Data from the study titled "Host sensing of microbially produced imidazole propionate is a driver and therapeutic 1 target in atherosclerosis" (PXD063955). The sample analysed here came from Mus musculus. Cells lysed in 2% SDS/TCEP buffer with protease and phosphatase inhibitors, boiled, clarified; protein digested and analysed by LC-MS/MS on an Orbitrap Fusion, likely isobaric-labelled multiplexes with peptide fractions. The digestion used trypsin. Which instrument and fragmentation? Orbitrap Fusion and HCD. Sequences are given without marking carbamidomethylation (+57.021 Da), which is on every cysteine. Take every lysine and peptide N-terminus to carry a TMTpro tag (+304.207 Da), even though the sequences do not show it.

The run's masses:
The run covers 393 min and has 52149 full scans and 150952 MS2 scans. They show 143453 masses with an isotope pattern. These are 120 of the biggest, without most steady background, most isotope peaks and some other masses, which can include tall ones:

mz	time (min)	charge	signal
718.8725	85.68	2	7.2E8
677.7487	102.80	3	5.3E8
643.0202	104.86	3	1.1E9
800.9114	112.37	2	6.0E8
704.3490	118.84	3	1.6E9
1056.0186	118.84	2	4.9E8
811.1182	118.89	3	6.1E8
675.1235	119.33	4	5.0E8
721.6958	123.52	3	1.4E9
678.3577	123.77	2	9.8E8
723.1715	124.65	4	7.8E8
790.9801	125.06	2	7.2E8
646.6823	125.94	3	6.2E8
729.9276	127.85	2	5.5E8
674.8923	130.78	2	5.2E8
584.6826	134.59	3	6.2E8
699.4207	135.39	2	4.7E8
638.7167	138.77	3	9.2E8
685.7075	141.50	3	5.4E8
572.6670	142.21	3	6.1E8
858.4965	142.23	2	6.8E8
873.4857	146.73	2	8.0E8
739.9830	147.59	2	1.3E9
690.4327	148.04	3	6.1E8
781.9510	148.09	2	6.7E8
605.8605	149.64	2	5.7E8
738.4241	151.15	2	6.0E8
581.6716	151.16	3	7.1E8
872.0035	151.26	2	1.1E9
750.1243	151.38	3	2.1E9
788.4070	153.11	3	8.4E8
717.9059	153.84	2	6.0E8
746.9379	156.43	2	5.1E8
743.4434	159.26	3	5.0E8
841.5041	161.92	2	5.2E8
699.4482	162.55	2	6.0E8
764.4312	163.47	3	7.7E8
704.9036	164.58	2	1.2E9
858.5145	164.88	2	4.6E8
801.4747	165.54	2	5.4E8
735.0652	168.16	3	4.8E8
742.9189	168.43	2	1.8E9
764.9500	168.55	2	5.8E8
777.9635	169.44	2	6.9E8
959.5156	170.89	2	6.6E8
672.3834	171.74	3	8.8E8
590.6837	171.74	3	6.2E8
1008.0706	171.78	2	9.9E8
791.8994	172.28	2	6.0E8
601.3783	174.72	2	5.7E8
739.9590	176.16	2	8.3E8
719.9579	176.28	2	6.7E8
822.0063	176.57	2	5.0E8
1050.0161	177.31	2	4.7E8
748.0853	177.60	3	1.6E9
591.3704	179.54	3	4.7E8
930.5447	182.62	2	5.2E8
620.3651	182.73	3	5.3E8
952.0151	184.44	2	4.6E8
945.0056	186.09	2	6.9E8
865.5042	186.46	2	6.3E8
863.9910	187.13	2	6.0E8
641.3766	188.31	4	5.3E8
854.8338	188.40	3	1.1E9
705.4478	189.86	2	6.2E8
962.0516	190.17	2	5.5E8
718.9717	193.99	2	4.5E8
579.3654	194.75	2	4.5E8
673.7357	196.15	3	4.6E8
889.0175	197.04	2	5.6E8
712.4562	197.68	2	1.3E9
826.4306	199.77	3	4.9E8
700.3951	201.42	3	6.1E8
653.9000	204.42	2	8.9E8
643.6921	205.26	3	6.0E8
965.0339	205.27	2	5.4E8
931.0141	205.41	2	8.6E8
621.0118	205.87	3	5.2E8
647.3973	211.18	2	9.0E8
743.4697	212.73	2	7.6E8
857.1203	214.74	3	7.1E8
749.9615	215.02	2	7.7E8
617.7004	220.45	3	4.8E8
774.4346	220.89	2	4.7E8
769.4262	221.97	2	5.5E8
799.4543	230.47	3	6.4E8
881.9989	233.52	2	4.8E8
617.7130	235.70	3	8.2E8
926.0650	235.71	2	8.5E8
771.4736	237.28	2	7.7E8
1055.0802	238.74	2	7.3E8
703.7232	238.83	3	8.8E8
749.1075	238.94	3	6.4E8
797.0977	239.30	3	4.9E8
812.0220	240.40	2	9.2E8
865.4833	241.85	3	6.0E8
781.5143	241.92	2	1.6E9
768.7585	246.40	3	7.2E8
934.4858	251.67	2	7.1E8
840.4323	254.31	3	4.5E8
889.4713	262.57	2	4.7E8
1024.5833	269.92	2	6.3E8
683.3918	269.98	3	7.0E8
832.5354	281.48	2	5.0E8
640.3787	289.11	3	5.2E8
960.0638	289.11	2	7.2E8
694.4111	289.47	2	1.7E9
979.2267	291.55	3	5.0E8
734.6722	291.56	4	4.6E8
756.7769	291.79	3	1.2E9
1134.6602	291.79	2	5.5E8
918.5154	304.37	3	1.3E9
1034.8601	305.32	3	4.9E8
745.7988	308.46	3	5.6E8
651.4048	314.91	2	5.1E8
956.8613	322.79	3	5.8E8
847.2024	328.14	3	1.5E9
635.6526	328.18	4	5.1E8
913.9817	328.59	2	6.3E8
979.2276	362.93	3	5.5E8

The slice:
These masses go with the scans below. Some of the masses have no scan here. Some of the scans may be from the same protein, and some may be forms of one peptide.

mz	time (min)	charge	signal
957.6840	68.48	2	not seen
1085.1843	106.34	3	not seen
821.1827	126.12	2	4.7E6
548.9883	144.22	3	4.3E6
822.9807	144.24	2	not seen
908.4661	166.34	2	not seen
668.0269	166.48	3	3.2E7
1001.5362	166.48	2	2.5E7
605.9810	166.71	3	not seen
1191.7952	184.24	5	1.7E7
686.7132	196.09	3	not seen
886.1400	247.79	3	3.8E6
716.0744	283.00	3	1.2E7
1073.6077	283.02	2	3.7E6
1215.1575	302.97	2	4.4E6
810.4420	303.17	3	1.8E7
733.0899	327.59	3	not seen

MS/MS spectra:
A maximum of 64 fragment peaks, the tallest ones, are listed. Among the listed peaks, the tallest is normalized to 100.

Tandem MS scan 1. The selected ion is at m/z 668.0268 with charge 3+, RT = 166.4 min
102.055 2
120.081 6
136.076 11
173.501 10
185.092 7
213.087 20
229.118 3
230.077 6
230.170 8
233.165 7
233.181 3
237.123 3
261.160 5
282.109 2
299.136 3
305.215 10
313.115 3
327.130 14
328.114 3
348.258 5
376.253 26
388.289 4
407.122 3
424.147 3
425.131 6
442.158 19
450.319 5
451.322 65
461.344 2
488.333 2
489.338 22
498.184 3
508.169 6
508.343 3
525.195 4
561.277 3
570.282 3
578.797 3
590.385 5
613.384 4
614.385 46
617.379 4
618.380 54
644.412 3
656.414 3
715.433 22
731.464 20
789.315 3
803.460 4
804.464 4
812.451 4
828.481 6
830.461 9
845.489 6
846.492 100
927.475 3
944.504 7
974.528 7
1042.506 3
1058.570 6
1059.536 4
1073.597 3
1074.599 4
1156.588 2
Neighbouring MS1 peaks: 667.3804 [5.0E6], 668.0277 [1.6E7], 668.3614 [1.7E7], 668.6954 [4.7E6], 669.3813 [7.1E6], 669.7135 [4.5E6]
Identified fragments: 451.322 [y1 +K], 614.385 [y2 +Y], 715.433 [y3 +T], 830.461 [y4 +D], 944.504 [y5 +N], 1059.536 [y6 +D], 1156.588 [y7 +P], 578.797 [y7^2+], 376.253 [b1 +A], 489.338 [b2 +L], 618.380 [b3 +E], 731.464 [b4 +L], 846.492 [b5 +D], 1058.570 [b7 +PD], 812.451 [y4-H2O], 927.475 [y5-NH3], 1042.506 [y6-NH3], 570.282 [y7-NH3^2+], 828.481 [b5-H2O], 348.258 [a1], 461.344 [a2], 590.385 [a3], 185.092 [int DP-CO], 213.087 [int DP], 229.118 [int LD], 230.077 [int DN], 327.130 [int PDN], 328.114 [int DPD], 442.158 [int DPDN], 102.055 [imm E], 136.076 [imm Y], 305.215 [cleaved tag]
Sequences that fit:
- ALELDPDNDTYK | near certain
Source protein: Small glutamine-rich tetratricopeptide repeat-containing protein alpha (Sgta, Q8BJU0)

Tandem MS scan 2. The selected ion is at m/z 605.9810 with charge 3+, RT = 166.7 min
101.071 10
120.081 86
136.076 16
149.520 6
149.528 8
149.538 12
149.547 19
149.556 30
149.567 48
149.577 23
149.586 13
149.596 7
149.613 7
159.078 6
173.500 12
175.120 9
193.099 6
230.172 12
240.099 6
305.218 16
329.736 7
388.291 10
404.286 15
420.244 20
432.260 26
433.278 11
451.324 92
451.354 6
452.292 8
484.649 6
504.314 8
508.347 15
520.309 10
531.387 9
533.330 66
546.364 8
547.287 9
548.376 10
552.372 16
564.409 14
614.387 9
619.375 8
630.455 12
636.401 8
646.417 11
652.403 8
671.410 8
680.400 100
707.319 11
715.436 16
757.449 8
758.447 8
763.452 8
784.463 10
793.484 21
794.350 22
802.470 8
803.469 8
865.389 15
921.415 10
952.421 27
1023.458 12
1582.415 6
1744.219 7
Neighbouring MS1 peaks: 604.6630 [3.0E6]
Identified fragments: 175.120 [y1 +R], 432.260 [y4 +GTV], 547.287 [y5 +D], 707.319 [y6 +C], 794.350 [y7 +S], 865.389 [y8 +A], 952.421 [y9 +S], 1023.458 [y10 +A], 420.244 [b1 +D], 533.330 [b2 +I], 680.400 [b3 +F], 793.484 [b4 +L], 652.403 [a3], 159.078 [int AS], 120.081 [imm F], 305.218 [cleaved tag]
Sequences that fit:
- DIFLASASCDGTVR | near certain
Source protein: WD repeat and HMG-box DNA-binding protein 1 (Wdhd1, P59328)

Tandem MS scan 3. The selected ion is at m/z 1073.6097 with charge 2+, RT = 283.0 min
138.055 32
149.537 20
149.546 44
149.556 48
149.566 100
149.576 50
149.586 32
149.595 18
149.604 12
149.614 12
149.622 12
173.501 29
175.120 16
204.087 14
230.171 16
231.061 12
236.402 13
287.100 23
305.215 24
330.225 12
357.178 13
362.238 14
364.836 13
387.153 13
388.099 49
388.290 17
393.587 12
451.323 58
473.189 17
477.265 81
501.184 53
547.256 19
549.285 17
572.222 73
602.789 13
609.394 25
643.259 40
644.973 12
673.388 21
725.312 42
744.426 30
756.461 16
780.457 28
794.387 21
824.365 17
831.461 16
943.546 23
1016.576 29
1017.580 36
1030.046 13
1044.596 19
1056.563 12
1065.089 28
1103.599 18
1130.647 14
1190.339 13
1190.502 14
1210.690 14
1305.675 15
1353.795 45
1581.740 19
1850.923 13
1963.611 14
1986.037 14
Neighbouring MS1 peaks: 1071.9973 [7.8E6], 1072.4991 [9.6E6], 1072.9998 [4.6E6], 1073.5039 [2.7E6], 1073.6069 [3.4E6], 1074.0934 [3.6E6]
Identified fragments: 451.323 [y1 +K], 609.394 [y3 +GT], 756.461 [y4 +F], 1016.576 [y6 +PY], 362.238 [b1 +G], 477.265 [b2 +D], 673.388 [b4 +PV], 744.426 [b5 +A], 831.461 [b6 +S], 1130.647 [b9 +VLS], 1065.089 [precursor-NH3^2+], 305.215 [cleaved tag], 1017.580 [y6 13C]
Sequences that fit:
- GDPVASVLSPYFGTK | near certain
Source protein: Multiple inositol polyphosphate phosphatase 1 (Minpp1, Q9Z2L6)

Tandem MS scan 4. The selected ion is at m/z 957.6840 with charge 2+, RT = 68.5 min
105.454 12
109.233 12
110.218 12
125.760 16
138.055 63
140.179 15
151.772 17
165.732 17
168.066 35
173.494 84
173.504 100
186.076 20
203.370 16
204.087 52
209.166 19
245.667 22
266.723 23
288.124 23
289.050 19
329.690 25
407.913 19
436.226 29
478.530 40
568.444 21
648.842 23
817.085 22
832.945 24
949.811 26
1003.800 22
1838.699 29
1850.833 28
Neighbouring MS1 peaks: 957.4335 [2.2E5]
Identified fragments: nothing assigned
Sequences that fit: unidentified

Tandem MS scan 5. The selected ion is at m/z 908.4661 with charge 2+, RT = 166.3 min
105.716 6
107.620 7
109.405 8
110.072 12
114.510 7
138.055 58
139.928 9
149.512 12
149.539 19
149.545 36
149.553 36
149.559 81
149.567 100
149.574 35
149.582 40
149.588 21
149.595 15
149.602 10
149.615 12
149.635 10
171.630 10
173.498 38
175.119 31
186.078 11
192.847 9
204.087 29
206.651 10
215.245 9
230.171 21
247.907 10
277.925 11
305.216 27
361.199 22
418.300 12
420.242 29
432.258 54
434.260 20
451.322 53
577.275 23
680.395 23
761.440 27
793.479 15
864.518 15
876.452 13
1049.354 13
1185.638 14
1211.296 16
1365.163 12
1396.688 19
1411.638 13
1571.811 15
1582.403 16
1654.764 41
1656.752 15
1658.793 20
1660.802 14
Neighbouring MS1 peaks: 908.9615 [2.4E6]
Same neutral mass as scan 2, at another charge and at about the same time. Shared peaks include that scan's b1, b3, b4, y1 and y4.
Identified fragments: 175.119 [y1 +R], 432.258 [y4 +GTV], 1396.688 [y13], 420.242 [b1 +D], 680.395 [b3 +IF], 793.479 [b4 +L], 864.518 [b5 +A], 305.216 [cleaved tag]
Sequences that fit:
- DIFLASASCDGTVR | very likely
Source protein: WD repeat and HMG-box DNA-binding protein 1 (Wdhd1, P59328)

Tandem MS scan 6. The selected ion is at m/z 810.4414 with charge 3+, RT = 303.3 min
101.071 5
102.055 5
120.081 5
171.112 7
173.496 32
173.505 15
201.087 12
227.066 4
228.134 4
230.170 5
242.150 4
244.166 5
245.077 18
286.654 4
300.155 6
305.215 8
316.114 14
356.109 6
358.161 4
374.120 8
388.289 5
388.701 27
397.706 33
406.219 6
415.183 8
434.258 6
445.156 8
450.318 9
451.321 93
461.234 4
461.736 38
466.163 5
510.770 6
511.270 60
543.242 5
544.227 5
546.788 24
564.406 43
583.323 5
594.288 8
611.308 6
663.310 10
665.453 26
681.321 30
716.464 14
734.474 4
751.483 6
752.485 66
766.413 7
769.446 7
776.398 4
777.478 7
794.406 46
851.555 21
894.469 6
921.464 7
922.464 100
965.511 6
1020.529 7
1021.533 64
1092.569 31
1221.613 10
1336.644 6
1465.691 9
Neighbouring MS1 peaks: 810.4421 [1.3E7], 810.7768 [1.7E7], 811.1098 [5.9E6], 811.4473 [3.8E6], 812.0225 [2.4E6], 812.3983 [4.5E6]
Identified fragments: 451.321 [y1 +K], 564.406 [y2 +L], 665.453 [y3 +T], 752.485 [y4 +S], 851.555 [y5 +V], 434.258 [b1 +E], 594.288 [b2 +C], 681.321 [b3 +S], 794.406 [b4 +L], 922.464 [b5 +Q], 1021.533 [b6 +V], 1092.569 [b7 +A], 1221.613 [b8 +E], 1336.644 [b9 +D], 1465.691 [b10 +E], 734.474 [y4-H2O], 663.310 [b3-H2O], 776.398 [b4-H2O], 766.413 [a4], 894.469 [a5], 171.112 [int VA], 201.087 [int AE], 227.066 [int ED-H2O], 228.134 [int QV], 242.150 [int LQ], 245.077 [int ED], 300.155 [int VAE], 316.114 [int AED], 356.109 [int EDE-H2O], 358.161 [int DEL], 374.120 [int EDE], 415.183 [int VAED], 445.156 [int AEDE], 101.071 [imm Q], 102.055 [imm E], 305.215 [cleaved tag]
Sequences that fit:
- ECSLQVAEDELVSTLK | near certain
Source protein: Ubiquitin-like protein 4A (Ubl4a, P21126)

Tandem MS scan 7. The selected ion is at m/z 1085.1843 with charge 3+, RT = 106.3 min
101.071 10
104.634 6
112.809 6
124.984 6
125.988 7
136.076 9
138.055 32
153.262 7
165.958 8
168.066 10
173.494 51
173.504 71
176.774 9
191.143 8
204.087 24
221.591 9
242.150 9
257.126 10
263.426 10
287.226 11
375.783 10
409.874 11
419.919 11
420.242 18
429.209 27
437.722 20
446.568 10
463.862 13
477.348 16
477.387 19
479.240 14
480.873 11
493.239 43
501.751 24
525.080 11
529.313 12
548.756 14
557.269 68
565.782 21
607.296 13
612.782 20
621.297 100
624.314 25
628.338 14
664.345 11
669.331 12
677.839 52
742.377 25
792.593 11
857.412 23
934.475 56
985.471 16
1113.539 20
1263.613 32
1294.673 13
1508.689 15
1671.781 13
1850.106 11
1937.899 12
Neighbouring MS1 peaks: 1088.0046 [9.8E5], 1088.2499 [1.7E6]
Identified fragments: 624.314 [y5], 934.475 [y8 +PNV], 1263.613 [y12], 420.242 [b1 +D], 628.338 [b3 +HA], 742.377 [b4 +N], 857.412 [b5 +D], 429.209 [b5^2+], 985.471 [b6 +Q], 493.239 [b6^2+], 1113.539 [b7 +Q], 557.269 [b7^2+], 621.297 [b8^2+ +Q], 677.839 [b9^2+ +I], 548.756 [b7-NH3^2+], 612.782 [b8-NH3^2+], 669.331 [b9-NH3^2+], 529.313 [a2], 242.150 [int QI], 257.126 [int QQ], 101.071 [imm Q], 136.076 [imm Y]
Sequences that fit:
- DHANDQQQIQVYEN[Deamidated]GGSQPNVSSQFR isolated at M+2 | likely
Source protein: Testis-expressed protein 10 (Tex10, Q3URQ0), if the peptide is right

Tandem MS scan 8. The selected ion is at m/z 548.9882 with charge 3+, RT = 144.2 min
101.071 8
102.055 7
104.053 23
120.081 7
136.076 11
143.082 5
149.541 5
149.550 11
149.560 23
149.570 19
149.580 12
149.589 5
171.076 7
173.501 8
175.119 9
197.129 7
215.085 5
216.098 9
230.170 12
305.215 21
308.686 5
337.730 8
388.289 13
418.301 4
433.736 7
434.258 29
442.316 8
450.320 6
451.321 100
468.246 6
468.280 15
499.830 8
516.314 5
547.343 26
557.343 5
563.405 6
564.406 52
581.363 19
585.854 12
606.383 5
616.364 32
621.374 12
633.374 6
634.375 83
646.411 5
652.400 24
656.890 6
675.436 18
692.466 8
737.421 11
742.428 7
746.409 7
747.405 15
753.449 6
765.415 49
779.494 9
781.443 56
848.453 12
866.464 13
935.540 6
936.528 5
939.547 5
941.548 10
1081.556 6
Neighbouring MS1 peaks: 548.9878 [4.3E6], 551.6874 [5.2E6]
Identified fragments: 451.321 [y1 +K], 564.406 [y2 +L], 692.466 [y3 +Q], 779.494 [y4 +S], 434.258 [b1 +E], 547.343 [b2 +L], 634.375 [b3 +S], 765.415 [b4 +M], 866.464 [b5 +T], 1081.556 [b7 +SQ], 675.436 [y3-NH3], 616.364 [b3-H2O], 747.405 [b4-H2O], 848.453 [b5-H2O], 606.383 [a3], 737.421 [a4], 216.098 [int SQ], 101.071 [imm Q], 102.055 [imm E], 104.053 [imm M], 305.215 [cleaved tag]
Sequences that fit:
- ELSMTSQLK | near certain
Source protein: CST complex subunit STN1 (Stn1, Q8K2X3)

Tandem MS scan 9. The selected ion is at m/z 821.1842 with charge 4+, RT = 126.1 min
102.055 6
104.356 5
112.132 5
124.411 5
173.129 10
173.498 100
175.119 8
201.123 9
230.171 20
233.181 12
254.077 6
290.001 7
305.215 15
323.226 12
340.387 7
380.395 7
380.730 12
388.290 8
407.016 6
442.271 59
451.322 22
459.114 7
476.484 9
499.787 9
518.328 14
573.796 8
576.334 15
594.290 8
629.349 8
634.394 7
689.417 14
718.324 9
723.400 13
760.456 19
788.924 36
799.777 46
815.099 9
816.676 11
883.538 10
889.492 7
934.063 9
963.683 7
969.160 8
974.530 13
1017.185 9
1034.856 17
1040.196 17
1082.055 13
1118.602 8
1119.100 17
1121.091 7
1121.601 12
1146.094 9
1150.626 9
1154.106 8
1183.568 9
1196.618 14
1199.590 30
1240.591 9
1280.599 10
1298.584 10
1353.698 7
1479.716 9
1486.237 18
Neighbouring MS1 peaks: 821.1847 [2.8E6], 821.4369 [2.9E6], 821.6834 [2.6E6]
Identified fragments: 451.322 [y1 +K], 883.538 [y4 +FRE], 442.271 [y4^2+], 499.787 [y5^2+ +D], 1082.055 [y12^2+], 1146.094 [y13^2+ +Q], 1196.618 [y14^2+ +T], 969.160 [y19^3+], 576.334 [b3 +AAE], 689.417 [b4 +L], 760.456 [b5 +A], 889.492 [b6 +E], 1118.602 [b8 +TQ], 1199.590 [b16^2+], 816.676 [precursor-NH3^4+], 102.055 [imm E], 305.215 [cleaved tag]
Sequences that fit:
- AAELAETQSEEEKEEDFREK isolated at M+1 | near certain
Source protein: WD repeat and HMG-box DNA-binding protein 1 (Wdhd1, P59328)

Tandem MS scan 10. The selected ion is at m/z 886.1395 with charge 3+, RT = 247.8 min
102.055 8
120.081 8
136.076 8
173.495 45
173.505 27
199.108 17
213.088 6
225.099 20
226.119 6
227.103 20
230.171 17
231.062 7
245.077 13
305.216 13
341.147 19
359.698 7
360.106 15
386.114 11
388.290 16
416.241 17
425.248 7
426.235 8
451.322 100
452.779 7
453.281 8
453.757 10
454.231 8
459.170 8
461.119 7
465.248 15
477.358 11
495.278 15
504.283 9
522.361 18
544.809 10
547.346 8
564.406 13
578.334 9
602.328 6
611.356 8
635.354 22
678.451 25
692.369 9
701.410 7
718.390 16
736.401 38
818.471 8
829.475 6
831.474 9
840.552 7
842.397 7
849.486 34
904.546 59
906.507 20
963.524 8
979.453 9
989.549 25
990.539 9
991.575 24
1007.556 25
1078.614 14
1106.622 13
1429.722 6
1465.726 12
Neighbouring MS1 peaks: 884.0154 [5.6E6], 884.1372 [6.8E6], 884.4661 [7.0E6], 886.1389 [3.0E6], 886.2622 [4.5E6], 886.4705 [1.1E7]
Identified fragments: 451.322 [y1 +K], 564.406 [y2 +L], 678.451 [y3 +N], 904.546 [y5 +PE], 452.779 [y5^2+], 991.575 [y6 +S], 1078.614 [y7 +S], 718.390 [y10^2+ +EDL], 465.248 [b1 +C], 578.334 [b2 +L], 635.354 [b3 +G], 736.401 [b4 +T], 849.486 [b5 +L], 906.507 [b6 +G], 1007.556 [b7 +T], 1106.622 [b8 +V], 1465.726 [b11 +DED], 831.474 [b5-H2O], 989.549 [b7-H2O], 199.108 [int PE-CO], 227.103 [int PE], 245.077 [int DE], 341.147 [int PEN], 360.106 [int DED], 454.231 [int PENL], 102.055 [imm E], 305.216 [cleaved tag]
Sequences that fit:
- CLGTLGTVDEDLSSPENLK | near certain
Source protein: Testis-expressed protein 10 (Tex10, Q3URQ0)

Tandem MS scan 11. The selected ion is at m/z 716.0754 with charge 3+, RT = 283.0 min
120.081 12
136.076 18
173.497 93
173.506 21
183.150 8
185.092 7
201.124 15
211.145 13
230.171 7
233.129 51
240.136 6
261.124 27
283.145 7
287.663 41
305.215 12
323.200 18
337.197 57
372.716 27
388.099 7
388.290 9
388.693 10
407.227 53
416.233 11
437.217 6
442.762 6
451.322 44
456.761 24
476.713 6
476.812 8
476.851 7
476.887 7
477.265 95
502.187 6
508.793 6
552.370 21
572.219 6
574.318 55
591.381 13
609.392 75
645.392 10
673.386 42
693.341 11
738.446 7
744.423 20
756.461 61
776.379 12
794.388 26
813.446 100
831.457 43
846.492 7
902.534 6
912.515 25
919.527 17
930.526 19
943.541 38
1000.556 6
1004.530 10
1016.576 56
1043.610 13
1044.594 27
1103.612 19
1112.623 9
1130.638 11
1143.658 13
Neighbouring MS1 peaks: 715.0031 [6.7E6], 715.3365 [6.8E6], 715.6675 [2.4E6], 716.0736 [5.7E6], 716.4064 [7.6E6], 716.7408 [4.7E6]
The same neutral mass as scan 3, in a different charge state and at about the same time. Shared peaks include scan 3's b4, b5, b6, b9, y1, y3, y4 and y6.
Identified fragments: 451.322 [y1 +K], 552.370 [y2 +T], 609.392 [y3 +G], 756.461 [y4 +F], 919.527 [y5 +Y], 1016.576 [y6 +P], 508.793 [y6^2+], 1103.612 [y7 +S], 477.265 [b2 +GD], 574.318 [b3 +P], 673.386 [b4 +V], 744.423 [b5 +A], 831.457 [b6 +S], 930.526 [b7 +V], 1043.610 [b8 +L], 1130.638 [b9 +S], 591.381 [y3-H2O], 738.446 [y4-H2O], 813.446 [b6-H2O], 912.515 [b7-H2O], 1112.623 [b9-H2O], 645.392 [a4], 902.534 [a7], 185.092 [int SP], 201.124 [int LS], 233.129 [int PY-CO], 261.124 [int PY], 120.081 [imm F], 136.076 [imm Y], 305.215 [cleaved tag]
Sequences that fit:
- GDPVASVLSPYFGTK | near certain
Source protein: Multiple inositol polyphosphate phosphatase 1 (Minpp1, Q9Z2L6)

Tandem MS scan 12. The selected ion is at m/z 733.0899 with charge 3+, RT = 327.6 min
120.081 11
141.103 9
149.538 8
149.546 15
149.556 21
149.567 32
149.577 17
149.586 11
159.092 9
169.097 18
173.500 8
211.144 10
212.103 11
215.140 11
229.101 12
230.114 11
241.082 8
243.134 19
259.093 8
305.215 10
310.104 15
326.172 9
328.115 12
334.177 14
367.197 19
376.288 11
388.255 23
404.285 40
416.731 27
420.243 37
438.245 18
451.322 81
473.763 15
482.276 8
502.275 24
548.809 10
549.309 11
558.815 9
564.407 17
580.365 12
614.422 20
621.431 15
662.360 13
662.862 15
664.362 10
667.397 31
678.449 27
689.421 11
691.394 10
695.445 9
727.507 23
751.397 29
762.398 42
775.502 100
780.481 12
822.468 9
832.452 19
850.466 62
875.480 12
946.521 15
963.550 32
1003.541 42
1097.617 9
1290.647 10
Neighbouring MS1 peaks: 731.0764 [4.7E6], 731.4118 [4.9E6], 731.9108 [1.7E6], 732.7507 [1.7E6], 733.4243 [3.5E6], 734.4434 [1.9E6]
Identified fragments: 451.322 [y1 +K], 580.365 [y2 +E], 667.397 [y3 +S], 780.481 [y4 +L], 420.243 [b1 +D], 762.398 [b4 +NLD], 875.480 [b5 +L], 946.521 [b6 +A], 1003.541 [b7 +G], 305.215 [cleaved tag]
Sequences that fit:
- DNLDLAGLTSLLSEK | near certain
Source protein: CST complex subunit STN1 (Stn1, Q8K2X3)

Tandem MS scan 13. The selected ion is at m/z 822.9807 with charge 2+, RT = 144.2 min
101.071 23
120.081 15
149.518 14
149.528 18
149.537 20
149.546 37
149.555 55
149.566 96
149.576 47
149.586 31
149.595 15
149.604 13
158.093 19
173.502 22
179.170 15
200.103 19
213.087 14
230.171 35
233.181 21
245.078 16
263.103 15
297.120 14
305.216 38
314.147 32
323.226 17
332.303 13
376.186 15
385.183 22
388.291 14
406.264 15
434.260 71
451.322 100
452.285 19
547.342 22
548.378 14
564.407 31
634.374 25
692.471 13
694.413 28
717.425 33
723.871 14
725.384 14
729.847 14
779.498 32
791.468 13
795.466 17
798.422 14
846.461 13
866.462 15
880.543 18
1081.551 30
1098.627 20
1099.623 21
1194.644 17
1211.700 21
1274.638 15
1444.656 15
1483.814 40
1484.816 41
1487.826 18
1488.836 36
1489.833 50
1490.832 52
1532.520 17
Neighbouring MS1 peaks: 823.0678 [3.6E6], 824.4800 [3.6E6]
The same neutral mass as scan 8, at another charge and at about the same time. The peaks in common include that scan's b2, b3, b5, b7, y1, y2, y3 and y4.
Identified fragments: 451.322 [y1 +K], 564.407 [y2 +L], 692.471 [y3 +Q], 779.498 [y4 +S], 880.543 [y5 +T], 1098.627 [y7 +SM], 1211.700 [y8 +L], 434.260 [b1 +E], 547.342 [b2 +L], 634.374 [b3 +S], 866.462 [b5 +MT], 1081.551 [b7 +SQ], 1194.644 [b8 +L], 406.264 [a1], 101.071 [imm Q], 305.216 [cleaved tag], 1099.623 [y7 13C]
Sequences that fit:
- ELSMTSQLK | near certain
Source protein: CST complex subunit STN1 (Stn1, Q8K2X3)

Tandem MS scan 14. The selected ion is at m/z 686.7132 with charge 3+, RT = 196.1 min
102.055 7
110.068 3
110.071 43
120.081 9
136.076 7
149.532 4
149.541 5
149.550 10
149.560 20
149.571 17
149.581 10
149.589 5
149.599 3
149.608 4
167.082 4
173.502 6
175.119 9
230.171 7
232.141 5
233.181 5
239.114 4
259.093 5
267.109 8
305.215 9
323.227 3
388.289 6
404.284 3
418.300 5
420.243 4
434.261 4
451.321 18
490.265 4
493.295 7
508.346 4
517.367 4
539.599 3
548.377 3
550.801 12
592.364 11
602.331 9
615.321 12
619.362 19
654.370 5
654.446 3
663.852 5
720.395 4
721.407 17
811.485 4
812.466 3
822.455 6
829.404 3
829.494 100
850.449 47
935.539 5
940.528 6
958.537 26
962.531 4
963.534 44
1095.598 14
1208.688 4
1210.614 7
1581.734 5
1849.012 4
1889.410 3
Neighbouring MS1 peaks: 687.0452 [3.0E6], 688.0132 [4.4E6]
Identified fragments: 175.119 [y1 +R], 619.362 [y5], 829.494 [y7 +PI], 958.537 [y8 +E], 1095.598 [y9 +H], 1208.688 [y10 +L], 493.295 [b2 +ST], 592.364 [b3 +V], 721.407 [b4 +E], 850.449 [b5 +E], 963.534 [b6 +L], 550.801 [b7^2+ +H], 615.321 [b8^2+ +E], 663.852 [b9^2+ +P], 720.395 [b10^2+ +I], 602.331 [y5-NH3], 811.485 [y7-H2O], 812.466 [y7-NH3], 940.528 [y8-H2O], 822.455 [a5], 935.539 [a6], 239.114 [int HE-CO], 259.093 [int EE], 267.109 [int HE], 102.055 [imm E], 110.071 [imm H], 120.081 [imm F], 305.215 [cleaved tag]
Sequences that fit:
- STVEELHEPIPSLFR | near certain
Source protein: Twisted gastrulation protein homolog 1 (Twsg1, Q9EP52)

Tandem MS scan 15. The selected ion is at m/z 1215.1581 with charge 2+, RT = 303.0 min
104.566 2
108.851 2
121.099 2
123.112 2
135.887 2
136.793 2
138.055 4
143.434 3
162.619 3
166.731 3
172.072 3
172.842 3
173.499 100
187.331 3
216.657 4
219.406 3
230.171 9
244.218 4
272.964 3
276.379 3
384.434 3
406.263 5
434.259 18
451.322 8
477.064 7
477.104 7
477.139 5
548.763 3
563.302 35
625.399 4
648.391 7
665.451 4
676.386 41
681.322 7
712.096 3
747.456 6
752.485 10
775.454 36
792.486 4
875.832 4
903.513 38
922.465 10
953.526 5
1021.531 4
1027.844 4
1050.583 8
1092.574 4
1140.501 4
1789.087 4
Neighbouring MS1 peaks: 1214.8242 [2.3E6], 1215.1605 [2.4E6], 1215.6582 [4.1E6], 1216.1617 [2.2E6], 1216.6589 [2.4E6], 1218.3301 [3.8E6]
Same neutral mass as scan 6, at another charge and at about the same time. Recurring here: scan 6's b1, b3, b5, b6, b7, y1, y3 and y4.
Identified fragments: 451.322 [y1 +K], 665.451 [y3 +TL], 752.485 [y4 +S], 434.259 [b1 +E], 681.322 [b3 +CS], 922.465 [b5 +LQ], 1021.531 [b6 +V], 1092.574 [b7 +A], 406.263 [a1]
Sequences that fit:
- ECSLQVAEDELVSTLK | near certain
Source protein: Ubiquitin-like protein 4A (Ubl4a, P21126)

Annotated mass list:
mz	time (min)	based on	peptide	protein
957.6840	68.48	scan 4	unknown	-
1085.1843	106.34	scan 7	DHANDQQQIQVYEN[Deamidated]GGSQPNVSSQFR isolated at M+2 (uncertain)	Tex10, if the peptide is right
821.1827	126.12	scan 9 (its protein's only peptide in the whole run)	AAELAETQSEEEKEEDFREK isolated at M+1	Wdhd1 (rests on one peptide)
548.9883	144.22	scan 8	ELSMTSQLK	Stn1
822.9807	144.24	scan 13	ELSMTSQLK	Stn1
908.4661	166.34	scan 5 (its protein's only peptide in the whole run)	DIFLASASCDGTVR	Wdhd1 (rests on one peptide)
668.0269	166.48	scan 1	ALELDPDNDTYK	Sgta
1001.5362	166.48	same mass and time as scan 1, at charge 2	ALELDPDNDTYK	Sgta
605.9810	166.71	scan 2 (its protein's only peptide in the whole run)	DIFLASASCDGTVR	Wdhd1 (rests on one peptide)
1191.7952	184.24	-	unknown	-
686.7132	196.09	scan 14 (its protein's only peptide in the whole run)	STVEELHEPIPSLFR	Twsg1 (rests on one peptide)
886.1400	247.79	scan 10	CLGTLGTVDEDLSSPENLK	Tex10
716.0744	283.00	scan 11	GDPVASVLSPYFGTK	Minpp1
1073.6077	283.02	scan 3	GDPVASVLSPYFGTK	Minpp1
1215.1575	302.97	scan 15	ECSLQVAEDELVSTLK	Ubl4a
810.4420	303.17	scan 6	ECSLQVAEDELVSTLK	Ubl4a
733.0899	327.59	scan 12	DNLDLAGLTSLLSEK	Stn1

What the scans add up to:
- Scans 2, 5 and 9: 2 peptides of WD repeat and HMG-box DNA-binding protein 1 (Wdhd1, P59328). These scans cover residues 148-161 and 813-832 of its 1117 residues.
- Scans 8, 12 and 13: 2 peptides of CST complex subunit STN1 (Stn1, Q8K2X3). These scans cover residues 116-124 and 207-221 of its 378 residues.